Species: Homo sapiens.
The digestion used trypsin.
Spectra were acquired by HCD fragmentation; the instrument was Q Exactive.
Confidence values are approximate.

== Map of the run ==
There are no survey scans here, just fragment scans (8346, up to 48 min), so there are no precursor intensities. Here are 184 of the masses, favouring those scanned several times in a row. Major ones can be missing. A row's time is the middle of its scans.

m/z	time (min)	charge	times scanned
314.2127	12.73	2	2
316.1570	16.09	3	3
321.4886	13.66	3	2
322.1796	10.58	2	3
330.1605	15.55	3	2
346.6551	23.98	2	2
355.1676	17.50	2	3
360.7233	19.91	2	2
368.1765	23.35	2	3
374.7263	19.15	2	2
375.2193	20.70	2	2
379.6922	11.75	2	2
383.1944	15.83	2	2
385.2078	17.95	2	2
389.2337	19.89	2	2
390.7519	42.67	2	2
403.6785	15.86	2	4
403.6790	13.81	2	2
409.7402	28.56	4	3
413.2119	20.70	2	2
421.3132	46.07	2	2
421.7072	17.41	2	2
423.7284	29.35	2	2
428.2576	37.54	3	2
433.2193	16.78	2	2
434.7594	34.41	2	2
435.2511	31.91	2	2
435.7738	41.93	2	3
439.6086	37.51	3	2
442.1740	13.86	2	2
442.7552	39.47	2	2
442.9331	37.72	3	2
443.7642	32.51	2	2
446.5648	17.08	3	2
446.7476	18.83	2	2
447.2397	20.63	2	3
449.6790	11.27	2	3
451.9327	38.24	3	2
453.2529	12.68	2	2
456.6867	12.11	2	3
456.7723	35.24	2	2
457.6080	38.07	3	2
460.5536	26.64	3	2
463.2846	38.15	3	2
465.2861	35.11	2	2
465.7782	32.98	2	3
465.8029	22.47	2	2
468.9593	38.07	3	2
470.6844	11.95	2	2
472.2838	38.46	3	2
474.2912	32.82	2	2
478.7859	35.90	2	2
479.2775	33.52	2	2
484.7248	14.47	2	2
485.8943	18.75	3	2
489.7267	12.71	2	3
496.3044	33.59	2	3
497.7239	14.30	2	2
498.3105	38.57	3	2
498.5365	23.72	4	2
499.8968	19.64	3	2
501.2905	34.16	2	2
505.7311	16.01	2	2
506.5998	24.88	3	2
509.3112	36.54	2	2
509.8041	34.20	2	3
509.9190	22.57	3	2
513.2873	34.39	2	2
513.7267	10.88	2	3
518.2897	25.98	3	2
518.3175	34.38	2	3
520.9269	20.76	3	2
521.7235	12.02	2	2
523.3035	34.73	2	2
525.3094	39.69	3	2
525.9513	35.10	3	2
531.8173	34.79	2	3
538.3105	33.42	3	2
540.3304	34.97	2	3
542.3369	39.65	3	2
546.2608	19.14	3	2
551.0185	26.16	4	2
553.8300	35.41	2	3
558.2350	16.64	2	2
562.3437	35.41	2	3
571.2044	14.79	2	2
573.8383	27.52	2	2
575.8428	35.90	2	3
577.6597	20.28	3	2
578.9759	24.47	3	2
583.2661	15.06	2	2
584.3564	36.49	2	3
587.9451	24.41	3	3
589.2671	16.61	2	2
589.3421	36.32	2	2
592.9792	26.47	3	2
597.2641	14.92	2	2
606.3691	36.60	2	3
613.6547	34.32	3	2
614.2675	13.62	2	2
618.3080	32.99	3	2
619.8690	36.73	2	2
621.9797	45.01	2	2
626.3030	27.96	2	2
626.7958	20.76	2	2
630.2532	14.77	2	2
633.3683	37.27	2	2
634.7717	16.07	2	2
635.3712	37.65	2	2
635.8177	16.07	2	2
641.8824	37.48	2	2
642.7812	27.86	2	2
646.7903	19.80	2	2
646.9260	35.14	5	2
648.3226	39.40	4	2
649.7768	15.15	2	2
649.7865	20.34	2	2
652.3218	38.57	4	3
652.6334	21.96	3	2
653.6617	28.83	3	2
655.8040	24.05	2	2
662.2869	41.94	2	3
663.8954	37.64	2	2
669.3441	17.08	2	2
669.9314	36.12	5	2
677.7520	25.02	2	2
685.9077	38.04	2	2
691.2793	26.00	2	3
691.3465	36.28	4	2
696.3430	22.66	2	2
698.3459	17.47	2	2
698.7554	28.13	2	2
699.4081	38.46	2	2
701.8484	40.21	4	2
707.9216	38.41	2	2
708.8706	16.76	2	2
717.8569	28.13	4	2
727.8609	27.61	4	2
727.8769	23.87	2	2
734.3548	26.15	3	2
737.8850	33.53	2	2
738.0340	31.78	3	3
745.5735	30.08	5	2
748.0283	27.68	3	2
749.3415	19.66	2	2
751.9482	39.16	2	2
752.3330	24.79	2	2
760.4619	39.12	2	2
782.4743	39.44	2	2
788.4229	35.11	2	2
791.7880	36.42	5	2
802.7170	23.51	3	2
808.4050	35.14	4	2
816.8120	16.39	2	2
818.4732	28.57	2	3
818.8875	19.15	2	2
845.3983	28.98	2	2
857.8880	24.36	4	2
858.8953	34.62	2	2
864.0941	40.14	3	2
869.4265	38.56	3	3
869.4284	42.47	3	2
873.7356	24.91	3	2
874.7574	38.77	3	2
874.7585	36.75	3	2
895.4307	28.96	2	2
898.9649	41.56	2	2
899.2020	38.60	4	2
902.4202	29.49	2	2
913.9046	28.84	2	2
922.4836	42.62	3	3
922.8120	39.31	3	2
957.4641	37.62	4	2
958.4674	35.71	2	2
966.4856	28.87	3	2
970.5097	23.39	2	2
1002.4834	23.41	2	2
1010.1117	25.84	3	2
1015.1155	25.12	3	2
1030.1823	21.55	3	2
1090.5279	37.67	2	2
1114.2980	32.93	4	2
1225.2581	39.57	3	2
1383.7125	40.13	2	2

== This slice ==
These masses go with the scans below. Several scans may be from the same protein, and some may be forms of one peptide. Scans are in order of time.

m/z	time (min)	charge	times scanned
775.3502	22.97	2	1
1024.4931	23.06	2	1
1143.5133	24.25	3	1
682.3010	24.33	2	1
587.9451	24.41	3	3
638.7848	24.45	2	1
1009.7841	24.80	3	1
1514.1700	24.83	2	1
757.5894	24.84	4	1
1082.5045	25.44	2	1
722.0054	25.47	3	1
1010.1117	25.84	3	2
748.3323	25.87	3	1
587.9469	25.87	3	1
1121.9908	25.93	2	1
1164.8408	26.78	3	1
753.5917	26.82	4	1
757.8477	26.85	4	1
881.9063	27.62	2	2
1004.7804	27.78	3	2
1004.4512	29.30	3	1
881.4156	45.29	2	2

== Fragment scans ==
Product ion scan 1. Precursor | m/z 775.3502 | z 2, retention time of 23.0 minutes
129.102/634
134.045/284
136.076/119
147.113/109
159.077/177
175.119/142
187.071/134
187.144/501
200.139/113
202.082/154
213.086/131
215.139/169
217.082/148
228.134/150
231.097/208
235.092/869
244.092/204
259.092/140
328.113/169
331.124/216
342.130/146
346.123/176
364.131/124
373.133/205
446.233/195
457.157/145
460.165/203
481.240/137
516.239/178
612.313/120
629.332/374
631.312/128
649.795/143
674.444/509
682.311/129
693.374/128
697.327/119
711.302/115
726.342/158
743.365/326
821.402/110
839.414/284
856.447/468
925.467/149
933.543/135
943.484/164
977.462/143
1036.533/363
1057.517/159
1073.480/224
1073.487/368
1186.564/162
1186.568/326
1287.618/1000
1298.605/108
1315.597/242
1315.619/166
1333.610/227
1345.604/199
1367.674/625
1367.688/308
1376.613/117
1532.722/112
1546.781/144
Peak annotations: [(134.045, "y1+ +D"), (235.092, "y2+ +T"), (364.131, "y3+ +E"), (682.311, "y12++"), (187.071, "b2+ +DA"), (516.239, "b5+ +SKN"), (629.332, "b6+ +L"), (743.365, "b7+ +N"), (856.447, "b8+ +L"), (943.484, "b9+ +S"), (1057.517, "b10+ +N"), (1186.568, "b11+ +E"), (1315.619, "b12+ +E"), (217.082, "y2-H2O+"), (346.123, "y3-H2O+"), (1345.604, "y12-H2O+"), (726.342, "b7-NH3+"), (839.414, "b8-NH3+"), (925.467, "b9-H2O+"), (649.795, "b12-NH3++"), (159.077, "a2+"), (1287.618, "a12+"), (331.124, "internal-SNE"), (373.133, "internal-NEE"), (460.165, "internal-SNEE")]
Shortlist: {"DASKNLNLSNEETD": "secure"}
From: Partner and localizer of BRCA2 (PALB2, Q86YC2)

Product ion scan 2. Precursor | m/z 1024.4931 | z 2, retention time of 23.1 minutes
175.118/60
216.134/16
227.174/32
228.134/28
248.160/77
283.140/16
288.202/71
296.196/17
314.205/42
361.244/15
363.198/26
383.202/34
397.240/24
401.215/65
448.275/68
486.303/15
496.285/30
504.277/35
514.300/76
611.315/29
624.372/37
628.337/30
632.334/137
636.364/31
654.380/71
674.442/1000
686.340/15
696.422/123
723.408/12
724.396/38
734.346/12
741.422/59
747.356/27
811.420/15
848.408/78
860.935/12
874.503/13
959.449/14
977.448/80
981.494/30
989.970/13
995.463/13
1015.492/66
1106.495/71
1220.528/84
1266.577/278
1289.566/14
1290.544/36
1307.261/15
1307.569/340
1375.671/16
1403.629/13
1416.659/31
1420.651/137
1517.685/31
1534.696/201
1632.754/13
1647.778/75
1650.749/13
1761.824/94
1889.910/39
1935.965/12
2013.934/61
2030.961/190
Peak annotations: [(175.118, "y1+ +R"), (288.202, "y2+ +I"), (504.277, "y4+ +SE"), (632.334, "y5+ +Q"), (747.356, "y6+ +D"), (848.408, "y7+ +T"), (977.448, "y8+ +E"), (1106.495, "y9+ +E"), (1220.528, "y10+ +N"), (1307.569, "y11+ +S"), (1420.651, "y12+ +L"), (1534.696, "y13+ +N"), (1647.778, "y14+ +L"), (1761.824, "y15+ +N"), (1889.910, "y16+ +K"), (401.215, "b4+"), (514.300, "b5+ +L"), (628.337, "b6+ +N"), (741.422, "b7+ +L"), (1416.659, "b13+"), (959.449, "y8-H2O+"), (1289.566, "y11-H2O+"), (1290.544, "y11-NH3+"), (1403.629, "y12-NH3+"), (1517.685, "y13-NH3+"), (383.202, "b4-H2O+"), (496.285, "b5-H2O+"), (611.315, "b6-NH3+"), (723.408, "b7-H2O+"), (724.396, "b7-NH3+"), (811.420, "b8-NH3+"), (486.303, "a5+"), (1015.492, "precursor-H2O++"), (216.134, "internal-SK"), (228.134, "internal-NL")]
Shortlist: {"ASKNLNLSNEETDQSEIR": "secure"}
From: Partner and localizer of BRCA2 (PALB2, Q86YC2)

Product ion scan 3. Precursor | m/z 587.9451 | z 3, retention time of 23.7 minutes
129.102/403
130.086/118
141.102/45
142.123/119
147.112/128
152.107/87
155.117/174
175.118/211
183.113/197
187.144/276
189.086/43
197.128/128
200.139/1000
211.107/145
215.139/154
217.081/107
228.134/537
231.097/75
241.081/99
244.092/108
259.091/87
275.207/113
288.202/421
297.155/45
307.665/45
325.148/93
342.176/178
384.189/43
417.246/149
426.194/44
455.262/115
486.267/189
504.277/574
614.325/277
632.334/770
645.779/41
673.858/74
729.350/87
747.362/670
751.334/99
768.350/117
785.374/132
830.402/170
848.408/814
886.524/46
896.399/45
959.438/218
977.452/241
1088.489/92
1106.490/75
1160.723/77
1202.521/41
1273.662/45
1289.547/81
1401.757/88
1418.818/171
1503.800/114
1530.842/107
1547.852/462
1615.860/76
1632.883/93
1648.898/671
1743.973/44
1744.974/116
Relative to scan 2, the neutral mass is about 286.16 Da lighter. Shared peaks include that scan's y1+, y2+, y4+, y5+, y6+, y7+, y8+ and y9+. Moved by the same mass: scan 2's b6+ to 342.176 (b3+ here), b7+ to 455.262 (b4+ here).
Peak annotations: [(175.118, "y1+ +R"), (288.202, "y2+ +I"), (417.246, "y3+ +E"), (504.277, "y4+ +S"), (632.334, "y5+ +Q"), (747.362, "y6+ +D"), (848.408, "y7+ +T"), (977.452, "y8+ +E"), (1106.490, "y9+ +E"), (228.134, "b2+ +NL"), (342.176, "b3+ +N"), (455.262, "b4+ +L"), (785.374, "b7+ +SNE"), (486.267, "y4-H2O+"), (614.325, "y5-H2O+"), (307.665, "y5-H2O++"), (729.350, "y6-H2O+"), (830.402, "y7-H2O+"), (959.438, "y8-H2O+"), (1088.489, "y9-H2O+"), (1202.521, "y10-H2O+"), (1289.547, "y11-H2O+"), (645.779, "y11-NH3++"), (211.107, "b2-NH3+"), (325.148, "b3-NH3+"), (768.350, "b7-NH3+"), (200.139, "a2+"), (189.086, "internal-TD-CO"), (217.081, "internal-TD"), (231.097, "internal-ET"), (241.081, "internal-EE-H2O"), (244.092, "internal-NE"), (259.091, "internal-EE")]
Shortlist: {"NLNLSNEETDQSEIR": "secure"}
From: Partner and localizer of BRCA2 (PALB2, Q86YC2)

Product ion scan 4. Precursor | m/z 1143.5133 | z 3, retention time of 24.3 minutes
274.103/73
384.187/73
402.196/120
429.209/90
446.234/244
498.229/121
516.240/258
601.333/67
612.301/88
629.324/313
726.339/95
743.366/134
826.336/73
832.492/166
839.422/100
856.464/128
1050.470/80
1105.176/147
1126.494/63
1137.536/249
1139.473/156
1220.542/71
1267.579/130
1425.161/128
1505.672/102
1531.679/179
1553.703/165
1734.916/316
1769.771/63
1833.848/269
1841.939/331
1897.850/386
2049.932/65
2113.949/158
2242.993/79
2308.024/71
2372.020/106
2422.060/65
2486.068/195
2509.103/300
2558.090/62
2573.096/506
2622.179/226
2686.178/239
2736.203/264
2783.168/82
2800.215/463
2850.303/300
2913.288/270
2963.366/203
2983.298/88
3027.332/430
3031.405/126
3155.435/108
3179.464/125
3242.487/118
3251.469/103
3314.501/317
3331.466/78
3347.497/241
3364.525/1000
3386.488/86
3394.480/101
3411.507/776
Against scan 1, the neutral mass is about 1878.83 Da heavier. Recurring here: that scan's b5+, b6+, b7+ and b8+. Moved by the same mass: scan 1's y2+ to 2113.949 (y19+ here), y3+ to 2242.993 (y20+ here).
Peak annotations: [(446.234, "y4+"), (1050.470, "y10+"), (1553.703, "y14+"), (1769.771, "y16+ +SE"), (1897.850, "y17+ +Q"), (2113.949, "y19+ +TD"), (2242.993, "y20+ +E"), (2372.020, "y21+ +E"), (2486.068, "y22+ +N"), (2573.096, "y23+ +S"), (2686.178, "y24+ +L"), (2800.215, "y25+ +N"), (2913.288, "y26+ +L"), (3027.332, "y27+ +N"), (3155.435, "y28+ +K"), (3242.487, "y29+ +S"), (1105.176, "y30+++ +A"), (274.103, "b3+ +DAS"), (402.196, "b4+ +K"), (516.240, "b5+ +N"), (629.324, "b6+ +L"), (743.366, "b7+ +N"), (856.464, "b8+ +L"), (1531.679, "b14+"), (2983.298, "b27+"), (429.209, "y4-NH3+"), (1833.848, "y17-CH4SO+"), (2049.932, "y19-CH4SO+"), (2308.024, "y21-CH4SO+"), (2422.060, "y22-CH4SO+"), (2622.179, "y24-CH4SO+"), (2736.203, "y25-CH4SO+"), (2783.168, "y25-NH3+"), (1505.672, "y27-NH3++"), (384.187, "b4-H2O+"), (498.229, "b5-H2O+"), (612.301, "b6-NH3+"), (726.339, "b7-NH3+"), (839.422, "b8-NH3+"), (1137.536, "b20-H2O++"), (601.333, "a6+")]
Shortlist: {"DASKNLNLSNEETDQSEIRM(ox)SGTC(cam)TGQPSSR": "secure"}
From: Partner and localizer of BRCA2 (PALB2, Q86YC2)

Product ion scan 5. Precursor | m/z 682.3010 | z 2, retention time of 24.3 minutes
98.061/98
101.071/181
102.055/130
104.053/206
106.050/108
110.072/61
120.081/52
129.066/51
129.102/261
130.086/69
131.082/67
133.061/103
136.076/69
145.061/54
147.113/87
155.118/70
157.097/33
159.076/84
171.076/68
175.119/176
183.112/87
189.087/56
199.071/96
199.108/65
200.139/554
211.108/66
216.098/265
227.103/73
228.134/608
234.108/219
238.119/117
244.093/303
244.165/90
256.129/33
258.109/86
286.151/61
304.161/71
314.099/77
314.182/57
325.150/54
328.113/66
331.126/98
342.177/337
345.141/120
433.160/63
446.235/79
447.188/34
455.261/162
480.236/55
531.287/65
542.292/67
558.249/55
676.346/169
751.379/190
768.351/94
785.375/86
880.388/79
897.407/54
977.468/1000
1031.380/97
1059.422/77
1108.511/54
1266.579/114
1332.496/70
Compared with scan 3, the neutral mass is about 398.23 Da lighter. The peaks in common include that scan's b2+, b3+, b4+ and b7+. Shifted by that mass: that scan's y4+ to 106.050 (y1+ here), y5+ to 234.108 (y2+ here).
Peak annotations: [(106.050, "y1+ +S"), (234.108, "y2+ +Q"), (228.134, "b2+ +NL"), (342.177, "b3+ +N"), (455.261, "b4+ +L"), (542.292, "b5+ +S"), (785.375, "b7+ +NE"), (216.098, "y2-H2O+"), (331.126, "y3-H2O+"), (433.160, "y4-NH3+"), (211.108, "b2-NH3+"), (325.150, "b3-NH3+"), (768.351, "b7-NH3+"), (200.139, "a2+"), (314.182, "a3+"), (345.141, "internal-TDQ"), (101.071, "immonium Q"), (102.055, "immonium E")]
Shortlist: {"NLNLSNEETDQS": "secure"}
From: Partner and localizer of BRCA2 (PALB2, Q86YC2)

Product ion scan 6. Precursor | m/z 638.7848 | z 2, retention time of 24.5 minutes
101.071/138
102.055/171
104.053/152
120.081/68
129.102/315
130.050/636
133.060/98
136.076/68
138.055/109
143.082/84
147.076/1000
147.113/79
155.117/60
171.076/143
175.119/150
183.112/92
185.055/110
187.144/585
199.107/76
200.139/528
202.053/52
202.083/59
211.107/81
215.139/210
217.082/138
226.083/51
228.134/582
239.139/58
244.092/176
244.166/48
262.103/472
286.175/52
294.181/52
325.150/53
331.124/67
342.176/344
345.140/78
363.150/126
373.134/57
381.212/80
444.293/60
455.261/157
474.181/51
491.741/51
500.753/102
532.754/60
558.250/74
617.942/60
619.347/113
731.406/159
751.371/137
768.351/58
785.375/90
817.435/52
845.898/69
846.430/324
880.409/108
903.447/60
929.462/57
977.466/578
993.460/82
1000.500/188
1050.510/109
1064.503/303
Against scan 5, this peptide measures about 87.03 Da lighter. Shared peaks include scan 5's b2+, b3+, b4+ and b7+. Moved by the same mass: that scan's y2+ to 147.076 (y1+ here).
Peak annotations: [(147.076, "y1+ +Q"), (262.103, "y2+ +D"), (363.150, "y3+ +T"), (228.134, "b2+ +NL"), (342.176, "b3+ +N"), (455.261, "b4+ +L"), (785.375, "b7+ +SNE"), (130.050, "y1-NH3+"), (244.092, "y2-H2O+"), (345.140, "y3-H2O+"), (474.181, "y4-H2O+"), (211.107, "b2-NH3+"), (325.150, "b3-NH3+"), (768.351, "b7-NH3+"), (200.139, "a2+"), (202.083, "internal-SN"), (217.082, "internal-TD"), (331.124, "internal-SNE"), (373.134, "internal-NEE"), (101.071, "immonium Q"), (102.055, "immonium E")]
Shortlist: {"NLNLSNEETDQ": "secure"}
From: Partner and localizer of BRCA2 (PALB2, Q86YC2)

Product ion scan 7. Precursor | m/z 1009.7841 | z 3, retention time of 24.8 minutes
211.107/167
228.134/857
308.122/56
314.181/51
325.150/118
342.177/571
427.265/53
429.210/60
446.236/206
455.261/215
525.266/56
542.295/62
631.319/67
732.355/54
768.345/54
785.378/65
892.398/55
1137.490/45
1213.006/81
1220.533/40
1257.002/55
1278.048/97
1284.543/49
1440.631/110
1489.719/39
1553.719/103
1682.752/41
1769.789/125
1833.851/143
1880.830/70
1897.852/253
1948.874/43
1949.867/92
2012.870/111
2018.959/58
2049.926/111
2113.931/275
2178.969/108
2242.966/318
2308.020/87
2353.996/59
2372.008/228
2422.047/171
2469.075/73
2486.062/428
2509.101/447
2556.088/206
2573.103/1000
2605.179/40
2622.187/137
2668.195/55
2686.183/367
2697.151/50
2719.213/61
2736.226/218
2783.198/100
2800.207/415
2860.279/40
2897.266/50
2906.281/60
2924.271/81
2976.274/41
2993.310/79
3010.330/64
Compared with scan 4, the neutral mass is about 401.19 Da lighter. Shared peaks include scan 4's y17+, y19+, y20+, y21+, y22+, y23+, y24+ and y25+. Shifted by that mass: that scan's b6+ to 228.134 (b2+ here), b7+ to 342.177 (b3+ here).
Peak annotations: [(446.236, "y4+"), (631.319, "y6+ +GQ"), (732.355, "y7+ +T"), (892.398, "y8+ +C(cam)"), (1137.490, "y11+ +SGT"), (1284.543, "y12+ +M(ox)"), (1440.631, "y13+ +R"), (1553.719, "y14+ +I"), (1682.752, "y15+ +E"), (1769.789, "y16+ +S"), (1897.852, "y17+ +Q"), (2012.870, "y18+ +D"), (2113.931, "y19+ +T"), (2242.966, "y20+ +E"), (2372.008, "y21+ +E"), (2486.062, "y22+ +N"), (2573.103, "y23+ +S"), (2686.183, "y24+ +L"), (2800.207, "y25+ +N"), (228.134, "b2+ +NL"), (342.177, "b3+ +N"), (455.261, "b4+ +L"), (542.295, "b5+ +S"), (785.378, "b7+ +NE"), (429.210, "y4-NH3+"), (1220.533, "y12-CH4SO+"), (1489.719, "y14-CH4SO+"), (1833.851, "y17-CH4SO+"), (1880.830, "y17-NH3+"), (1948.874, "y18-CH4SO+"), (2049.926, "y19-CH4SO+"), (2178.969, "y20-CH4SO+"), (2308.020, "y21-CH4SO+"), (2353.996, "y21-H2O+"), (2422.047, "y22-CH4SO+"), (2556.088, "y23-NH3+"), (1278.048, "y23-H2O++"), (2668.195, "y24-H2O+"), (2736.226, "y25-CH4SO+"), (2783.198, "y25-NH3+"), (211.107, "b2-NH3+"), (325.150, "b3-NH3+"), (525.266, "b5-NH3+"), (768.345, "b7-NH3+"), (314.181, "a3+"), (427.265, "a4+"), (1949.867, "y18-CH4SO+ isotope")]
Shortlist: {"NLNLSNEETDQSEIRM(ox)SGTC(cam)TGQPSSR": "secure"}
From: Partner and localizer of BRCA2 (PALB2, Q86YC2)

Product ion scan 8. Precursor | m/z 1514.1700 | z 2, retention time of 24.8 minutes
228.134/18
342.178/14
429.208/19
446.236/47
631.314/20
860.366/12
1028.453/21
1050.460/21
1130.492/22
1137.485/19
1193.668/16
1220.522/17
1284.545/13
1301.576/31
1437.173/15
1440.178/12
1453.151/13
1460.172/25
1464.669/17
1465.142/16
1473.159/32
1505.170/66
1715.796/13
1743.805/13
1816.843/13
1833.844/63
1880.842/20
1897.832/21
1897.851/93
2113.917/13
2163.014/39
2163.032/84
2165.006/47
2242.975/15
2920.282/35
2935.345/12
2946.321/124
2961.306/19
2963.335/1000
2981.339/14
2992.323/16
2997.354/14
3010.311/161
Same neutral mass as scan 7, at another charge and at about the same time. Shared peaks include that scan's b3+, y4+, y6+, y11+, y12+, y17+, y19+ and y20+.
Peak annotations: [(446.236, "y4+"), (631.314, "y6+ +GQ"), (1050.460, "y10+"), (1137.485, "y11+ +S"), (1284.545, "y12+ +M(ox)"), (1897.851, "y17+"), (2113.917, "y19+ +TD"), (2242.975, "y20+ +E"), (228.134, "b2+ +NL"), (342.178, "b3+ +N"), (1130.492, "b10+"), (1743.805, "b15+"), (429.208, "y4-NH3+"), (1220.522, "y12-CH4SO+"), (1833.844, "y17-CH4SO+"), (1880.842, "y17-NH3+"), (1505.170, "precursor-H2O++")]
Shortlist: {"NLNLSNEETDQSEIRM(ox)SGTC(cam)TGQPSSR": "probable"}
From: Partner and localizer of BRCA2 (PALB2, Q86YC2)

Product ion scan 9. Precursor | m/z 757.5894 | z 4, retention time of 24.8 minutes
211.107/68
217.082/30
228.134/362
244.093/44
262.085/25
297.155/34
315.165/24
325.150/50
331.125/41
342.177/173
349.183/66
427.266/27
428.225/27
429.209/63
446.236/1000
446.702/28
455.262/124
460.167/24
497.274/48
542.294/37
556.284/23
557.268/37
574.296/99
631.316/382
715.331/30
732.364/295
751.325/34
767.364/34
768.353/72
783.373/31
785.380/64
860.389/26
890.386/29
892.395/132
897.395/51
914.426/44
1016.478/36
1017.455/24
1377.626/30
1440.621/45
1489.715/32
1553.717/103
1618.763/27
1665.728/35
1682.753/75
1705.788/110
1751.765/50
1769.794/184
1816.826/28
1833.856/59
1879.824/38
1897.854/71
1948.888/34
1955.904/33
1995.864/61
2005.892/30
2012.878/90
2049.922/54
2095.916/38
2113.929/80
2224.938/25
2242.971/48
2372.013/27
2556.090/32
Same neutral mass as scan 7, at another charge and at about the same time. Recurring here: scan 7's y14+, y15+, y16+, y17+, y18+, y19+, y20+ and y21+.
Peak annotations: [(349.183, "y3+ +SSR"), (446.236, "y4+ +P"), (574.296, "y5+ +Q"), (631.316, "y6+ +G"), (732.364, "y7+ +T"), (892.395, "y8+ +C(cam)"), (446.702, "y8++"), (1440.621, "y13+"), (1553.717, "y14+ +I"), (1682.753, "y15+ +E"), (1769.794, "y16+ +S"), (1897.854, "y17+ +Q"), (2012.878, "y18+ +D"), (2113.929, "y19+ +T"), (2242.971, "y20+ +E"), (2372.013, "y21+ +E"), (228.134, "b2+ +NL"), (342.177, "b3+ +N"), (455.262, "b4+ +L"), (542.294, "b5+ +S"), (785.380, "b7+ +NE"), (914.426, "b8+ +E"), (428.225, "y4-H2O+"), (429.209, "y4-NH3+"), (556.284, "y5-H2O+"), (557.268, "y5-NH3+"), (715.331, "y7-NH3+"), (1489.715, "y14-CH4SO+"), (1618.763, "y15-CH4SO+"), (1665.728, "y15-NH3+"), (1705.788, "y16-CH4SO+"), (1833.856, "y17-CH4SO+"), (1948.888, "y18-CH4SO+"), (1995.864, "y18-NH3+"), (2049.922, "y19-CH4SO+"), (2095.916, "y19-H2O+"), (211.107, "b2-NH3+"), (325.150, "b3-NH3+"), (767.364, "b7-H2O+"), (768.353, "b7-NH3+"), (897.395, "b8-NH3+"), (427.266, "a4+"), (217.082, "internal-TD"), (244.093, "internal-NE"), (262.085, "internal-TC(cam)"), (297.155, "internal-NLS-H2O"), (315.165, "internal-NLS"), (331.125, "internal-SNE"), (460.167, "internal-SNEE")]
Shortlist: {"NLNLSNEETDQSEIRM(ox)SGTC(cam)TGQPSSR": "secure"}
From: Partner and localizer of BRCA2 (PALB2, Q86YC2)

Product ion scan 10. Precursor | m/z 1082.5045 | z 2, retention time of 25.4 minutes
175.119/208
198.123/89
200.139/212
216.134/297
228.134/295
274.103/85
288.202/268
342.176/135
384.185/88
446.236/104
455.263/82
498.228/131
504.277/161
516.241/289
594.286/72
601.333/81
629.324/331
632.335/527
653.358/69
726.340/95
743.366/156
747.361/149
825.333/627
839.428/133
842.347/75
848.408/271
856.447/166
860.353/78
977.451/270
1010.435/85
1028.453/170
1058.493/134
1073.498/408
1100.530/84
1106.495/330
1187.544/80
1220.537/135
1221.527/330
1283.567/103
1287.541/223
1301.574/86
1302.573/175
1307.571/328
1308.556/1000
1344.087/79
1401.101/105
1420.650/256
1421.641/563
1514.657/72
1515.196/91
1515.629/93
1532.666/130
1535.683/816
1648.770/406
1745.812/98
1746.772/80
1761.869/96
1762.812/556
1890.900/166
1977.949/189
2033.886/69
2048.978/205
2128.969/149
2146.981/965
Against scan 2, this peptide measures about 116.02 Da heavier. The peaks in common include that scan's y1+, y2+, y4+, y5+, y6+, y7+, y8+ and y9+. Moved by the same mass: that scan's b13+ to 1532.666 (b14+ here).
Peak annotations: [(175.119, "y1+ +R"), (288.202, "y2+ +I"), (504.277, "y4+ +SE"), (632.335, "y5+ +Q"), (747.361, "y6+ +D"), (848.408, "y7+ +T"), (977.451, "y8+ +E"), (1106.495, "y9+ +E"), (1221.527, "y10+ +N(deam)"), (1308.556, "y11+ +S"), (1421.641, "y12+ +L"), (1535.683, "y13+ +N"), (1648.770, "y14+ +L"), (1762.812, "y15+ +N"), (1890.900, "y16+ +K"), (1977.949, "y17+ +S"), (2048.978, "y18+ +A"), (274.103, "b3+ +DAS"), (516.241, "b5+ +KN"), (629.324, "b6+ +L"), (743.366, "b7+ +N"), (856.447, "b8+ +L"), (1187.544, "b11+ +SN(deam)E"), (594.286, "b11++"), (1532.666, "b14+ +ETD"), (384.185, "b4-H2O+"), (498.228, "b5-H2O+"), (726.340, "b7-NH3+"), (839.428, "b8-NH3+"), (1514.657, "b14-H2O+"), (1515.629, "b14-NH3+"), (601.333, "a6+"), (1073.498, "precursor-H2O++"), (198.123, "internal-SK-H2O"), (200.139, "internal-NL-CO"), (216.134, "internal-SK"), (228.134, "internal-NL"), (342.176, "internal-NLN"), (455.263, "internal-NLNL")]
Shortlist: {"DASKNLNLSN(deam)EETDQSEIR": "probable"}
From: Partner and localizer of BRCA2 (PALB2, Q86YC2)

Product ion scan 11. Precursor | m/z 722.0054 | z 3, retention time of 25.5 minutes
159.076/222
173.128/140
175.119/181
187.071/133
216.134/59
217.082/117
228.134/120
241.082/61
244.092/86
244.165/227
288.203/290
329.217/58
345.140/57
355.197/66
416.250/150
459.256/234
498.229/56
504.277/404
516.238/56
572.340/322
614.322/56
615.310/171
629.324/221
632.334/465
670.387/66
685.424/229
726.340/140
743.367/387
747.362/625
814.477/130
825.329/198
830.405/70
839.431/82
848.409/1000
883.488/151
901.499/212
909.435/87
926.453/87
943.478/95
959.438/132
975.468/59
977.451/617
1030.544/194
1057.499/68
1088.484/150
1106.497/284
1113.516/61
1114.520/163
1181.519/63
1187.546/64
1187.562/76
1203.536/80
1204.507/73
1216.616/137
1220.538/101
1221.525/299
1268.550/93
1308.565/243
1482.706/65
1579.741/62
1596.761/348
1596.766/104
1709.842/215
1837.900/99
Same neutral mass as scan 10, at another charge and at about the same time. Recurring here: that scan's y2+, y4+, y5+, y6+, y7+, y8+, y9+ and y10+.
Peak annotations: [(175.119, "y1+ +R"), (288.203, "y2+ +I"), (504.277, "y4+ +SE"), (632.334, "y5+ +Q"), (747.362, "y6+ +D"), (848.409, "y7+ +T"), (977.451, "y8+ +E"), (1106.497, "y9+ +E"), (1221.525, "y10+ +N(deam)"), (187.071, "b2+ +DA"), (516.238, "b5+ +SKN"), (629.324, "b6+ +L"), (743.367, "b7+ +N"), (943.478, "b9+ +LS"), (1187.546, "b11+ +N(deam)E"), (614.322, "y5-H2O+"), (615.310, "y5-NH3+"), (830.405, "y7-H2O+"), (959.438, "y8-H2O+"), (1088.484, "y9-H2O+"), (498.229, "b5-H2O+"), (726.340, "b7-NH3+"), (839.431, "b8-NH3+"), (926.453, "b9-NH3+"), (159.076, "a2+"), (216.134, "internal-SK"), (217.082, "internal-TD"), (228.134, "internal-NL"), (244.092, "internal-DQ"), (345.140, "internal-TDQ")]
Shortlist: {"DASKNLNLSN(deam)EETDQSEIR": "secure"}
From: Partner and localizer of BRCA2 (PALB2, Q86YC2)

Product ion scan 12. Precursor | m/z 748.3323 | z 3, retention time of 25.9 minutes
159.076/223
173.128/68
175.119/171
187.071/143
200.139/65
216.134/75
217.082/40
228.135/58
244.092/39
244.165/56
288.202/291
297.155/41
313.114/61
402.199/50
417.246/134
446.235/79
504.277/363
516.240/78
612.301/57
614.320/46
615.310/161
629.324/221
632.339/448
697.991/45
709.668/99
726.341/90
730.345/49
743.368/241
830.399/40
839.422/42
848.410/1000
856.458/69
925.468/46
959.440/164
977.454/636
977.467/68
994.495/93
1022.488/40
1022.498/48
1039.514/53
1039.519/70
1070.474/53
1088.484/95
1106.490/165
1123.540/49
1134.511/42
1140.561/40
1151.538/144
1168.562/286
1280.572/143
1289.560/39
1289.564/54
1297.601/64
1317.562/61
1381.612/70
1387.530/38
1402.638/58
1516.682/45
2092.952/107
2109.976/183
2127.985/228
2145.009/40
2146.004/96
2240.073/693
Relative to scan 10, this peptide measures about 78.98 Da heavier. The peaks in common include scan 10's b8+, y1+, y2+, y4+, y5+, y7+, y8+ and y9+. Shifted by that mass: scan 10's y11+ to 1387.530.
Peak annotations: [(175.119, "y1+ +R"), (288.202, "y2+ +I"), (417.246, "y3+ +E"), (504.277, "y4+ +S"), (632.339, "y5+ +Q"), (848.410, "y7+ +TD"), (977.454, "y8+ +E"), (1106.490, "y9+ +E"), (1387.530, "y11+ +S(ph)N"), (187.071, "b2+ +DA"), (402.199, "b4+ +SK"), (516.240, "b5+ +N"), (629.324, "b6+ +L"), (743.368, "b7+ +N"), (856.458, "b8+ +L"), (614.320, "y5-H2O+"), (615.310, "y5-NH3+"), (830.399, "y7-H2O+"), (959.440, "y8-H2O+"), (1088.484, "y9-H2O+"), (1289.560, "y11-H3PO4+"), (1402.638, "y12-H3PO4+"), (1516.682, "y13-H3PO4+"), (612.301, "b6-NH3+"), (726.341, "b7-NH3+"), (839.422, "b8-NH3+"), (925.468, "b9-H3PO4+"), (1039.519, "b10-H3PO4+"), (1168.562, "b11-H3PO4+"), (1297.601, "b12-H3PO4+"), (159.076, "a2+"), (200.139, "internal-NL-CO"), (216.134, "internal-SK"), (217.082, "internal-TD"), (228.135, "internal-NL"), (244.092, "internal-NE")]
Shortlist: {"DASKNLNLS(ph)NEETDQSEIR": "secure"}
From: Partner and localizer of BRCA2 (PALB2, Q86YC2)

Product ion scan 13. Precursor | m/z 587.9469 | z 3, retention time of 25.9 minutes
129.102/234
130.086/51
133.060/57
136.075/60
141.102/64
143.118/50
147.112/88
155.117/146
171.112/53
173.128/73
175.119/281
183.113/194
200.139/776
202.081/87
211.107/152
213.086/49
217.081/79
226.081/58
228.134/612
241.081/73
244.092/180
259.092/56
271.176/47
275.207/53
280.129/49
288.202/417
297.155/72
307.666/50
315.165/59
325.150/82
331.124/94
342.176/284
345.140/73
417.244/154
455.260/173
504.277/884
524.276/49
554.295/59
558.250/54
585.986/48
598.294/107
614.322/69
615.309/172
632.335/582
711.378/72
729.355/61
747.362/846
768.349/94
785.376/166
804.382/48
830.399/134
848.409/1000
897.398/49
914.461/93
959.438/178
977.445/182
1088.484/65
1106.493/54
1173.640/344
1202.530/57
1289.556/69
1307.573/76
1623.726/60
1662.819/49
Same precursor as scan 3, but 2 min later. Shared peaks include that scan's y2+, y3+, y4+, y5+, y6+, y7+, y8+ and y9+.
Peak annotations: [(175.119, "y1+ +R"), (288.202, "y2+ +I"), (417.244, "y3+ +E"), (504.277, "y4+ +S"), (632.335, "y5+ +Q"), (747.362, "y6+ +D"), (848.409, "y7+ +T"), (977.445, "y8+ +E"), (1106.493, "y9+ +E"), (1307.573, "y11+ +SN"), (228.134, "b2+ +NL"), (342.176, "b3+ +N"), (455.260, "b4+ +L"), (785.376, "b7+ +SNE"), (271.176, "y2-NH3+"), (614.322, "y5-H2O+"), (615.309, "y5-NH3+"), (307.666, "y5-H2O++"), (729.355, "y6-H2O+"), (830.399, "y7-H2O+"), (959.438, "y8-H2O+"), (1088.484, "y9-H2O+"), (1202.530, "y10-H2O+"), (1289.556, "y11-H2O+"), (211.107, "b2-NH3+"), (325.150, "b3-NH3+"), (524.276, "b5-H2O+"), (768.349, "b7-NH3+"), (897.398, "b8-NH3+"), (200.139, "a2+"), (202.081, "internal-SN"), (217.081, "internal-TD"), (226.081, "internal-NE-H2O"), (241.081, "internal-EE-H2O"), (244.092, "internal-NE"), (259.092, "internal-EE"), (297.155, "internal-NLS-H2O"), (315.165, "internal-NLS"), (331.124, "internal-SNE"), (345.140, "internal-TDQ")]
Shortlist: {"NLNLSNEETDQSEIR": "secure"}
From: Partner and localizer of BRCA2 (PALB2, Q86YC2)

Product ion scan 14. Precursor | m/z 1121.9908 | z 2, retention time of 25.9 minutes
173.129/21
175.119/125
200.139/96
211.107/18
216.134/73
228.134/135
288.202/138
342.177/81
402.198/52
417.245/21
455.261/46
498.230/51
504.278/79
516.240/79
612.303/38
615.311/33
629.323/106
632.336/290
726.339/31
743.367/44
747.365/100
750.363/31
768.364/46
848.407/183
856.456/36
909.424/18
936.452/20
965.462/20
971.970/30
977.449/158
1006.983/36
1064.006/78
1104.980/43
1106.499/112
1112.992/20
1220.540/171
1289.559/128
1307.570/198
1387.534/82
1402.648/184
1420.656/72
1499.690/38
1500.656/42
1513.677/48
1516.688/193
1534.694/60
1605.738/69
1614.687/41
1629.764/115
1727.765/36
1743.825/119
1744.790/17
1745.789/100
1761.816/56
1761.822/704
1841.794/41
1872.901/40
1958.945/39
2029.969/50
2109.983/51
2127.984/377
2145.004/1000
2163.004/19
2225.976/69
Same neutral mass as scan 12, at another charge and at about the same time. The peaks in common include scan 12's y2+, y3+, y4+, y5+, y7+, y8+, y9+ and y11+.
Peak annotations: [(175.119, "y1+ +R"), (288.202, "y2+ +I"), (417.245, "y3+ +E"), (504.278, "y4+ +S"), (632.336, "y5+ +Q"), (747.365, "y6+ +D"), (848.407, "y7+ +T"), (977.449, "y8+ +E"), (1106.499, "y9+ +E"), (1220.540, "y10+ +N"), (1387.534, "y11+ +S(ph)"), (1727.765, "y14+ +LNL"), (1841.794, "y15+ +N"), (402.198, "b4+"), (516.240, "b5+ +N"), (629.323, "b6+ +L"), (743.367, "b7+ +N"), (856.456, "b8+ +L"), (615.311, "y5-NH3+"), (1289.559, "y11-H3PO4+"), (1402.648, "y12-H3PO4+"), (1516.688, "y13-H3PO4+"), (1629.764, "y14-H3PO4+"), (1743.825, "y15-H3PO4+"), (936.452, "y16-H3PO4++"), (1958.945, "y17-H3PO4+"), (2029.969, "y18-H3PO4+"), (498.230, "b5-H2O+"), (612.303, "b6-NH3+"), (726.339, "b7-NH3+"), (1513.677, "b14-H3PO4+"), (1112.992, "precursor-H2O++"), (200.139, "internal-NL-CO"), (216.134, "internal-SK"), (228.134, "internal-NL"), (342.177, "internal-NLN"), (455.261, "internal-NLNL")]
Shortlist: {"DASKNLNLS(ph)NEETDQSEIR": "secure"}
From: Partner and localizer of BRCA2 (PALB2, Q86YC2)

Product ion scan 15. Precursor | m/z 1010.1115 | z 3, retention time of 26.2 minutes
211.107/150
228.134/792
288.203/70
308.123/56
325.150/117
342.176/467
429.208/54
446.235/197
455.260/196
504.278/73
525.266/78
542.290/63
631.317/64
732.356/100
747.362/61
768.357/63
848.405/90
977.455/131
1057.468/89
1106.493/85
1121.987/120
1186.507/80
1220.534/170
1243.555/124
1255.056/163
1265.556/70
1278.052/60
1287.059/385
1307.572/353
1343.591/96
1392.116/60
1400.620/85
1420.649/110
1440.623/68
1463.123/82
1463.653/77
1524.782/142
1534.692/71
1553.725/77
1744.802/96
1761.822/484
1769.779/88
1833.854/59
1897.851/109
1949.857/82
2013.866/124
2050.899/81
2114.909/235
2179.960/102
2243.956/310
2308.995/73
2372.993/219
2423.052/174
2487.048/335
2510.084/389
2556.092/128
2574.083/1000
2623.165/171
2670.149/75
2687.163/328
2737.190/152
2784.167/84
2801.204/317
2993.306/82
Peak annotations: [(446.235, "y4+"), (631.317, "y6+ +GQ"), (732.356, "y7+ +T"), (1440.623, "y13+"), (1553.725, "y14+ +I"), (1769.779, "y16+ +SE"), (1897.851, "y17+ +Q"), (1057.468, "y19++ +TD"), (1121.987, "y20++ +E"), (1186.507, "y21++ +E"), (1287.059, "y23++ +SN"), (1343.591, "y24++ +L"), (1400.620, "y25++ +N"), (228.134, "b2+ +NL"), (342.176, "b3+ +N"), (455.260, "b4+ +L"), (542.290, "b5+ +S"), (429.208, "y4-NH3+"), (1220.534, "y12-CH4SO+"), (1833.854, "y17-CH4SO+"), (2556.092, "y23-NH3+"), (1278.052, "y23-H2O++"), (1392.116, "y25-NH3++"), (211.107, "b2-NH3+"), (325.150, "b3-NH3+"), (525.266, "b5-NH3+"), (768.357, "b7-NH3+")]
Shortlist: {"NLNLSNEETDQSEIRM(ox)SGTC(cam)TGQPSSR at M+1": "probable", "NLNLSN(deam)EETDQSEIRM(ox)SGTC(cam)TGQPSSR": "outside chance"}
Either deamidation, or the instrument picked a heavier isotope.
From: Partner and localizer of BRCA2 (PALB2, Q86YC2)

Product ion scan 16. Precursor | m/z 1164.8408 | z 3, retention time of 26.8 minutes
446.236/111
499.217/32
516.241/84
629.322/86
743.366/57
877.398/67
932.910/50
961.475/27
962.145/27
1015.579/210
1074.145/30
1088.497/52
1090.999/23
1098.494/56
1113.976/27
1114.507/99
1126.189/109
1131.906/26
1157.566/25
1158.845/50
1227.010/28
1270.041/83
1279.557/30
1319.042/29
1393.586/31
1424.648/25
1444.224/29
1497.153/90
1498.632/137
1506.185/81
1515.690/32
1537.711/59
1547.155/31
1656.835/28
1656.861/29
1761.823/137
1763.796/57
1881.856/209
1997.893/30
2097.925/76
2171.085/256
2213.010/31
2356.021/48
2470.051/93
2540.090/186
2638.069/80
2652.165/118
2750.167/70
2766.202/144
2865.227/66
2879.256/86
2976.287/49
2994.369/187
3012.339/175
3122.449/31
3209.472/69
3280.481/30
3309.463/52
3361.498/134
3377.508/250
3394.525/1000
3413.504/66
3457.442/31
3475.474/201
Compared with scan 12, this peptide measures about 1249.53 Da heavier. Shared peaks include that scan's b5+, b6+ and b7+. Shifted by that mass: that scan's y1+ to 1424.648 (y13+ here), y2+ to 1537.711 (y14+ here), y5+ to 1881.856 (y17+ here), y7+ to 2097.925 (y19+ here).
Peak annotations: [(446.236, "y4+"), (1424.648, "y13+"), (1537.711, "y14+ +I"), (877.398, "y16++ +SE"), (1881.856, "y17+ +Q"), (2097.925, "y19+ +TD"), (1113.976, "y20++ +E"), (2470.051, "y22+ +NE"), (1319.042, "y23++ +S(ph)"), (2750.167, "y24+ +L"), (3377.508, "y30+"), (516.241, "b5+"), (629.322, "b6+ +L"), (743.366, "b7+ +N"), (2356.021, "b20+"), (932.910, "y17-NH3++"), (1227.010, "y22-NH3++"), (1270.041, "y23-H3PO4++"), (2652.165, "y24-H3PO4+"), (2766.202, "y25-H3PO4+"), (2879.256, "y26-H3PO4+"), (1497.153, "y27-H3PO4++"), (499.217, "b5-NH3+"), (1158.845, "precursor-H2O+++")]
Shortlist: {"DASKNLNLS(ph)NEETDQSEIRMSGTC(cam)TGQPSSR": "secure"}
From: Partner and localizer of BRCA2 (PALB2, Q86YC2)

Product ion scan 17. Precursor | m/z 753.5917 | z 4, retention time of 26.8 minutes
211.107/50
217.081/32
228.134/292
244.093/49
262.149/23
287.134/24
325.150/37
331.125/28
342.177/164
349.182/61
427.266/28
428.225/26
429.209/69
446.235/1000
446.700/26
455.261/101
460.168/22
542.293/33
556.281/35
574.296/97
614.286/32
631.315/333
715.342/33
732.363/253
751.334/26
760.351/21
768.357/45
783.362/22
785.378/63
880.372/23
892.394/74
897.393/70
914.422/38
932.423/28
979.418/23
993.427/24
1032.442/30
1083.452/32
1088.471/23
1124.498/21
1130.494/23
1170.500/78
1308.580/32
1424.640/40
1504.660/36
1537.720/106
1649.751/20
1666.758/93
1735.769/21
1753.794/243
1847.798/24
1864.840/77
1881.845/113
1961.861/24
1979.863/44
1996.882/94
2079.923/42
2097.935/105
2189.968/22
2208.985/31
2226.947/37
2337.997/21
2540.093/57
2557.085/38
Against scan 8, this peptide measures about 15.99 Da lighter. Recurring here: that scan's b2+, b3+, b10+, y4+ and y6+. Shifted by that mass: that scan's y17+ to 1881.845, y19+ to 2097.935.
Peak annotations: [(262.149, "y2+ +SR"), (349.182, "y3+ +S"), (446.235, "y4+ +P"), (574.296, "y5+ +Q"), (631.315, "y6+ +G"), (732.363, "y7+ +T"), (892.394, "y8+ +C(cam)"), (446.700, "y8++"), (1424.640, "y13+"), (1537.720, "y14+ +I"), (1666.758, "y15+ +E"), (1753.794, "y16+ +S"), (1881.845, "y17+ +Q"), (1996.882, "y18+ +D"), (2097.935, "y19+ +T"), (2557.085, "y23+"), (228.134, "b2+ +NL"), (342.177, "b3+ +N"), (455.261, "b4+ +L"), (542.293, "b5+ +S"), (785.378, "b7+ +NE"), (914.422, "b8+ +E"), (1130.494, "b10+ +TD"), (428.225, "y4-H2O+"), (429.209, "y4-NH3+"), (556.281, "y5-H2O+"), (614.286, "y6-NH3+"), (715.342, "y7-NH3+"), (1032.442, "y10-H2O+"), (760.351, "y14-H2O++"), (1735.769, "y16-H2O+"), (1864.840, "y17-NH3+"), (932.423, "y17-H2O++"), (1979.863, "y18-NH3+"), (2079.923, "y19-H2O+"), (2337.997, "y21-H2O+"), (211.107, "b2-NH3+"), (325.150, "b3-NH3+"), (768.357, "b7-NH3+"), (897.393, "b8-NH3+"), (427.266, "a4+"), (217.081, "internal-TD"), (244.093, "internal-NE"), (287.134, "internal-TGQ"), (331.125, "internal-SNE"), (460.168, "internal-SNEE")]
Shortlist: {"NLNLSNEETDQSEIRMSGTC(cam)TGQPSSR": "secure"}
From: Partner and localizer of BRCA2 (PALB2, Q86YC2)

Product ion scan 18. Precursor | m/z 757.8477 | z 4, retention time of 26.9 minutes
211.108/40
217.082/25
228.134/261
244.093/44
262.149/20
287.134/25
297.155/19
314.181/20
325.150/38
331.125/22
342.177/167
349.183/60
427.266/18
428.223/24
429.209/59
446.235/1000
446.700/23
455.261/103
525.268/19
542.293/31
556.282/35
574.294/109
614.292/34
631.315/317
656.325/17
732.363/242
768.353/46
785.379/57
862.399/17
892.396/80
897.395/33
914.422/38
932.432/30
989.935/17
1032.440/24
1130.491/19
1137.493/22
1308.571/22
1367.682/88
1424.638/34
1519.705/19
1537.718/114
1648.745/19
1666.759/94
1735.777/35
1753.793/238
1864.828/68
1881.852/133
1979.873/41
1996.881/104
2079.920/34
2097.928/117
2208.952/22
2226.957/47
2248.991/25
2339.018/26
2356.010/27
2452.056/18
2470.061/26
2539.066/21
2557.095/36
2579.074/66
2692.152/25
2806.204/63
Peak annotations: [(262.149, "y2+ +SR"), (349.183, "y3+ +S"), (446.235, "y4+ +P"), (574.294, "y5+ +Q"), (631.315, "y6+ +G"), (732.363, "y7+ +T"), (892.396, "y8+ +C(cam)"), (446.700, "y8++"), (1137.493, "y11+ +SGT"), (228.134, "b2+ +NL"), (342.177, "b3+ +N"), (455.261, "b4+ +L"), (542.293, "b5+ +S"), (785.379, "b7+ +NE"), (914.422, "b8+ +E"), (1130.491, "b10+ +TD"), (428.223, "y4-H2O+"), (429.209, "y4-NH3+"), (556.282, "y5-H2O+"), (614.292, "y6-NH3+"), (211.108, "b2-NH3+"), (325.150, "b3-NH3+"), (525.268, "b5-NH3+"), (768.353, "b7-NH3+"), (897.395, "b8-NH3+"), (314.181, "a3+"), (427.266, "a4+"), (217.082, "internal-TD"), (244.093, "internal-NE"), (287.134, "internal-TGQ"), (331.125, "internal-SNE")]
Shortlist: {"NLNLSNEETDQSEIRM(ox)SGTC(cam)TGQPSSR at M+1": "probable", "NLNLSNEETDQ(deam)SEIRM(ox)SGTC(cam)TGQPSSR": "outside chance"}
Either deamidation, or the instrument picked a heavier isotope.
From: Partner and localizer of BRCA2 (PALB2, Q86YC2)

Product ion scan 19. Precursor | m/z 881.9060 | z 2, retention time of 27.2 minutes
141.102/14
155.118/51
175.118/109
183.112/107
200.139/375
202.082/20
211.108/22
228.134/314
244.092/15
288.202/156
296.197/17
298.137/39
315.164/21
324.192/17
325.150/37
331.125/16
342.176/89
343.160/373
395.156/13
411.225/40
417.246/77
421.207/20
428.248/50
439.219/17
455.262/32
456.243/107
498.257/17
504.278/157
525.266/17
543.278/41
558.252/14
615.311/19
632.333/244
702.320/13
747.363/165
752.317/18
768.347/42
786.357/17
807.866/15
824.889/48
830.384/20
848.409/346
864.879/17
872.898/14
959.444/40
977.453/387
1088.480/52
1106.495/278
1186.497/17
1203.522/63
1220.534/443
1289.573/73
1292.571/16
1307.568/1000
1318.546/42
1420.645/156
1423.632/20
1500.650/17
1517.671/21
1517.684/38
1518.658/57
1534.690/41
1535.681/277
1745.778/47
Compared with scan 13, this peptide measures about 0.98 Da heavier. The peaks in common include scan 13's y3+, y4+, y5+, y6+, y7+, y8+, y9+ and y11+. Moved by the same mass: that scan's b3+ to 343.160, b4+ to 456.243, b7+ to 786.357.
Peak annotations: [(175.118, "y1+ +R"), (288.202, "y2+ +I"), (417.246, "y3+ +E"), (504.278, "y4+ +S"), (632.333, "y5+ +Q"), (747.363, "y6+ +D"), (848.409, "y7+ +T"), (977.453, "y8+ +E"), (1106.495, "y9+ +E"), (1220.534, "y10+ +N"), (1307.568, "y11+ +S"), (1420.645, "y12+ +L"), (1535.681, "y13+ +N(deam)"), (768.347, "y13++"), (824.889, "y14++ +L"), (228.134, "b2+ +NL"), (343.160, "b3+ +N(deam)"), (456.243, "b4+ +L"), (543.278, "b5+ +S"), (786.357, "b7+ +NE"), (615.311, "y5-NH3+"), (959.444, "y8-H2O+"), (1088.480, "y9-H2O+"), (1203.522, "y10-NH3+"), (1289.573, "y11-H2O+"), (702.320, "y12-NH3++"), (1517.671, "y13-H2O+"), (1518.658, "y13-NH3+"), (211.108, "b2-NH3+"), (325.150, "b3-H2O+"), (439.219, "b4-NH3+"), (525.266, "b5-H2O+"), (200.139, "a2+"), (315.164, "a3+"), (428.248, "a4+"), (872.898, "precursor-H2O++"), (202.082, "internal-SN"), (244.092, "internal-NE"), (331.125, "internal-SNE")]
Shortlist: {"NLN(deam)LSNEETDQSEIR": "secure"}
From: Partner and localizer of BRCA2 (PALB2, Q86YC2)

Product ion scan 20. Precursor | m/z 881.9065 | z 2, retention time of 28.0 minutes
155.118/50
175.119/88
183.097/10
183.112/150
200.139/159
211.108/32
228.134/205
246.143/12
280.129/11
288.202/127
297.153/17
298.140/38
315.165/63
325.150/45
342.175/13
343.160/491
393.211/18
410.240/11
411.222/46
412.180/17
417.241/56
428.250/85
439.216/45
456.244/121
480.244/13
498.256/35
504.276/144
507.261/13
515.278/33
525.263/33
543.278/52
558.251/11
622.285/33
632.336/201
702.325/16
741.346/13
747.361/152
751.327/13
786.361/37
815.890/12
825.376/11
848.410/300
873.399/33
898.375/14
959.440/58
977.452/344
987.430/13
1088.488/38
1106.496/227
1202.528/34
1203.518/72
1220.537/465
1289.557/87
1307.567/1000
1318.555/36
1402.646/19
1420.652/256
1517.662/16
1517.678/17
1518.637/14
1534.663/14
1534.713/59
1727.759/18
Same precursor as scan 19. Shared peaks include scan 19's y5+, y6+, y7+, y8+, y9+, y10+, y11+ and y12+.
Peak annotations: [(175.119, "y1+ +R"), (288.202, "y2+ +I"), (417.241, "y3+ +E"), (504.276, "y4+ +S"), (632.336, "y5+ +Q"), (747.361, "y6+ +D"), (848.410, "y7+ +T"), (977.452, "y8+ +E"), (1106.496, "y9+ +E"), (1220.537, "y10+ +N"), (1307.567, "y11+ +S"), (1420.652, "y12+ +L"), (228.134, "b2+ +NL"), (343.160, "b3+ +N(deam)"), (456.244, "b4+ +L"), (543.278, "b5+ +S"), (786.361, "b7+ +NE"), (959.440, "y8-H2O+"), (1088.488, "y9-H2O+"), (1202.528, "y10-H2O+"), (1203.518, "y10-NH3+"), (1289.557, "y11-H2O+"), (1402.646, "y12-H2O+"), (1517.678, "y13-H2O+"), (211.108, "b2-NH3+"), (325.150, "b3-H2O+"), (439.216, "b4-NH3+"), (525.263, "b5-H2O+"), (898.375, "b8-NH3+"), (200.139, "a2+"), (315.165, "a3+"), (428.250, "a4+"), (515.278, "a5+"), (873.399, "precursor-NH3++")]
Shortlist: {"NLN(deam)LSNEETDQSEIR": "probable", "N(deam)LNLSNEETDQSEIR": "outside chance"}
Too few site-determining ions to place the modification firmly.
From: Partner and localizer of BRCA2 (PALB2, Q86YC2)

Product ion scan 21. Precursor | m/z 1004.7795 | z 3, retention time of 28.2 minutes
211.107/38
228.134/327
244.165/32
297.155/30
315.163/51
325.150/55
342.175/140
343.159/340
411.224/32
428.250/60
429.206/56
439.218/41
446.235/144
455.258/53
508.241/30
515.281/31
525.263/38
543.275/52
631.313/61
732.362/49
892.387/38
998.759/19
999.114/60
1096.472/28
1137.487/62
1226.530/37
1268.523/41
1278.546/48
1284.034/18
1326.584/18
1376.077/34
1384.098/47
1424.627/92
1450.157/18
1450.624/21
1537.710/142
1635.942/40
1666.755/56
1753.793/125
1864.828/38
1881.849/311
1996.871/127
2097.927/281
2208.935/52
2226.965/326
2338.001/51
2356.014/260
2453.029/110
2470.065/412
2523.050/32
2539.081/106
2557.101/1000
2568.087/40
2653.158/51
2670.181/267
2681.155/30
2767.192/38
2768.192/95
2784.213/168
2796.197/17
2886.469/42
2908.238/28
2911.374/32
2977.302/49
Against scan 17, this peptide measures about 0.98 Da heavier. The peaks in common include that scan's y13+, y14+, y15+, y16+, y17+, y18+, y19+ and y23+. Shifted by that mass: scan 17's b3+ to 343.159, b5+ to 543.275.
Peak annotations: [(446.235, "y4+"), (631.313, "y6+ +GQ"), (732.362, "y7+ +T"), (892.387, "y8+ +C(cam)"), (1137.487, "y11+ +SGT"), (1268.523, "y12+ +M"), (1424.627, "y13+ +R"), (1537.710, "y14+ +I"), (1666.755, "y15+ +E"), (1753.793, "y16+ +S"), (1881.849, "y17+ +Q"), (1996.871, "y18+ +D"), (2097.927, "y19+ +T"), (2226.965, "y20+ +E"), (2356.014, "y21+ +E"), (2470.065, "y22+ +N"), (2557.101, "y23+ +S"), (2670.181, "y24+ +L"), (228.134, "b2+ +NL"), (343.159, "b3+ +N(deam)"), (543.275, "b5+ +LS"), (1284.034, "b23++"), (1376.077, "b25++ +PS"), (429.206, "y4-NH3+"), (1864.828, "y17-NH3+"), (2208.935, "y20-H2O+"), (2338.001, "y21-H2O+"), (2453.029, "y22-NH3+"), (1226.530, "y22-H2O++"), (2539.081, "y23-H2O+"), (2653.158, "y24-NH3+"), (1326.584, "y24-H2O++"), (2767.192, "y25-H2O+"), (2768.192, "y25-NH3+"), (1384.098, "y25-H2O++"), (211.107, "b2-NH3+"), (325.150, "b3-H2O+"), (439.218, "b4-NH3+"), (525.263, "b5-H2O+"), (315.163, "a3+"), (515.281, "a5+"), (998.759, "precursor-H2O+++"), (999.114, "precursor-NH3+++")]
Shortlist: {"NLN(deam)LSNEETDQSEIRMSGTC(cam)TGQPSSR": "favoured"}
From: Partner and localizer of BRCA2 (PALB2, Q86YC2), if the peptide is right

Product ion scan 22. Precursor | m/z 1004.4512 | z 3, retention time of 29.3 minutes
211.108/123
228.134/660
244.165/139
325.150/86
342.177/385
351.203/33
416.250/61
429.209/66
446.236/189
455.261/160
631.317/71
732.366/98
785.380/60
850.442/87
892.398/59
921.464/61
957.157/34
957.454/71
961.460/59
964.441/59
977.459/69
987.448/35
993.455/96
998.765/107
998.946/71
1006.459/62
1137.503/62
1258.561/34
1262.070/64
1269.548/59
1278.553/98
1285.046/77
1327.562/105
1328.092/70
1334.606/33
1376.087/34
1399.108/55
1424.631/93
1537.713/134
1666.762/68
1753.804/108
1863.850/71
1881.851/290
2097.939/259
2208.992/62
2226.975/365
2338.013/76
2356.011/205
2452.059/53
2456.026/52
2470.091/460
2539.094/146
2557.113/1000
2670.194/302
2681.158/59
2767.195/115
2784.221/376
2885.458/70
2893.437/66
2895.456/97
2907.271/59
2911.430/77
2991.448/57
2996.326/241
The same neutral mass as scan 17, at another charge, but 2 min later. The peaks in common include scan 17's y8+, y13+, y14+, y15+, y16+, y17+, y19+ and y23+.
Peak annotations: [(446.236, "y4+"), (631.317, "y6+ +GQ"), (732.366, "y7+ +T"), (892.398, "y8+ +C(cam)"), (993.455, "y9+ +T"), (1137.503, "y11+ +SG"), (1424.631, "y13+ +RM"), (1537.713, "y14+ +I"), (1666.762, "y15+ +E"), (1753.804, "y16+ +S"), (1881.851, "y17+ +Q"), (998.946, "y18++ +D"), (2097.939, "y19+ +T"), (2226.975, "y20+ +E"), (2356.011, "y21+ +E"), (2470.091, "y22+ +N"), (2557.113, "y23+ +S"), (2670.194, "y24+ +L"), (2784.221, "y25+ +N"), (228.134, "b2+ +NL"), (342.177, "b3+ +N"), (455.261, "b4+ +L"), (785.380, "b7+ +SNE"), (1258.561, "b11+"), (429.209, "y4-NH3+"), (1863.850, "y17-H2O+"), (2208.992, "y20-H2O+"), (2338.013, "y21-H2O+"), (2452.059, "y22-H2O+"), (2539.094, "y23-H2O+"), (2767.195, "y25-NH3+"), (211.108, "b2-NH3+"), (325.150, "b3-NH3+"), (1327.562, "b12-H2O+"), (998.765, "precursor-NH3+++")]
Shortlist: {"NLNLSNEETDQSEIRMSGTC(cam)TGQPSSR": "secure"}
From: Partner and localizer of BRCA2 (PALB2, Q86YC2)

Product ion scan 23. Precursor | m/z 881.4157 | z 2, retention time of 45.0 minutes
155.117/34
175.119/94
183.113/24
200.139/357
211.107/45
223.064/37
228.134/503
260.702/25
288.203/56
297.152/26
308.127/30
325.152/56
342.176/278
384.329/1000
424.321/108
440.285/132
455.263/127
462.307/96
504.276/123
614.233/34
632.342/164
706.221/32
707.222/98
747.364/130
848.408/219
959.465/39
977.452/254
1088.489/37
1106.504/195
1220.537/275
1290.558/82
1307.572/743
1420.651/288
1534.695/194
The same neutral mass as scan 13, at another charge, but 19 min later. The peaks in common include scan 13's y2+, y4+, y5+, y6+, y7+, y8+, y9+ and y11+.
Peak annotations: [(175.119, "y1+ +R"), (288.203, "y2+ +I"), (504.276, "y4+ +SE"), (632.342, "y5+ +Q"), (747.364, "y6+ +D"), (848.408, "y7+ +T"), (977.452, "y8+ +E"), (1106.504, "y9+ +E"), (1220.537, "y10+ +N"), (1307.572, "y11+ +S"), (1420.651, "y12+ +L"), (1534.695, "y13+ +N"), (228.134, "b2+ +NL"), (342.176, "b3+ +N"), (455.263, "b4+ +L"), (1088.489, "y9-H2O+"), (211.107, "b2-NH3+"), (325.152, "b3-NH3+"), (200.139, "a2+")]
Shortlist: {"NLNLSNEETDQSEIR": "secure"}
From: Partner and localizer of BRCA2 (PALB2, Q86YC2)

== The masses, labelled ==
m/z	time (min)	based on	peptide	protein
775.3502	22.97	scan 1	DASKNLNLSNEETD	PALB2
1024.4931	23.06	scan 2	ASKNLNLSNEETDQSEIR	PALB2
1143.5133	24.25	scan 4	DASKNLNLSNEETDQSEIRM(ox)SGTC(cam)TGQPSSR	PALB2
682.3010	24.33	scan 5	NLNLSNEETDQS	PALB2
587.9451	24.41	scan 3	NLNLSNEETDQSEIR	PALB2
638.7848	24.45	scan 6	NLNLSNEETDQ	PALB2
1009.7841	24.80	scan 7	NLNLSNEETDQSEIRM(ox)SGTC(cam)TGQPSSR	PALB2
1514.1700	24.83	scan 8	NLNLSNEETDQSEIRM(ox)SGTC(cam)TGQPSSR	PALB2
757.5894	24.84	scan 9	NLNLSNEETDQSEIRM(ox)SGTC(cam)TGQPSSR	PALB2
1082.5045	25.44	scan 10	DASKNLNLSN(deam)EETDQSEIR	PALB2
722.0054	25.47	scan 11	DASKNLNLSN(deam)EETDQSEIR	PALB2
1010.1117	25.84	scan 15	NLNLSNEETDQSEIRM(ox)SGTC(cam)TGQPSSR at M+1	PALB2
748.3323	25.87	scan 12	DASKNLNLS(ph)NEETDQSEIR	PALB2
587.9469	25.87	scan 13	NLNLSNEETDQSEIR	PALB2
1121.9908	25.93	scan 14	DASKNLNLS(ph)NEETDQSEIR	PALB2
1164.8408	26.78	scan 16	DASKNLNLS(ph)NEETDQSEIRMSGTC(cam)TGQPSSR	PALB2
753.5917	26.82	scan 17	NLNLSNEETDQSEIRMSGTC(cam)TGQPSSR	PALB2
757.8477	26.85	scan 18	NLNLSNEETDQSEIRM(ox)SGTC(cam)TGQPSSR at M+1	PALB2
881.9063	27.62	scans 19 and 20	NLN(deam)LSNEETDQSEIR	PALB2
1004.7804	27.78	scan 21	NLN(deam)LSNEETDQSEIRMSGTC(cam)TGQPSSR (uncertain)	PALB2, if the peptide is right
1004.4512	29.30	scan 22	NLNLSNEETDQSEIRMSGTC(cam)TGQPSSR	PALB2
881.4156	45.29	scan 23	NLNLSNEETDQSEIR	PALB2

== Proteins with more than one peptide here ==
- Scans 1, 2, 3, 4, 5, 6, 7, 8, 9, 10, 11, 12, 13, 14, 15, 16, 17, 18, 19, 20, 22 and 23: 8 peptides of Partner and localizer of BRCA2 (PALB2, Q86YC2). These scans cover residues 446-476 of its 1186 residues. Scan 21 may belong here too.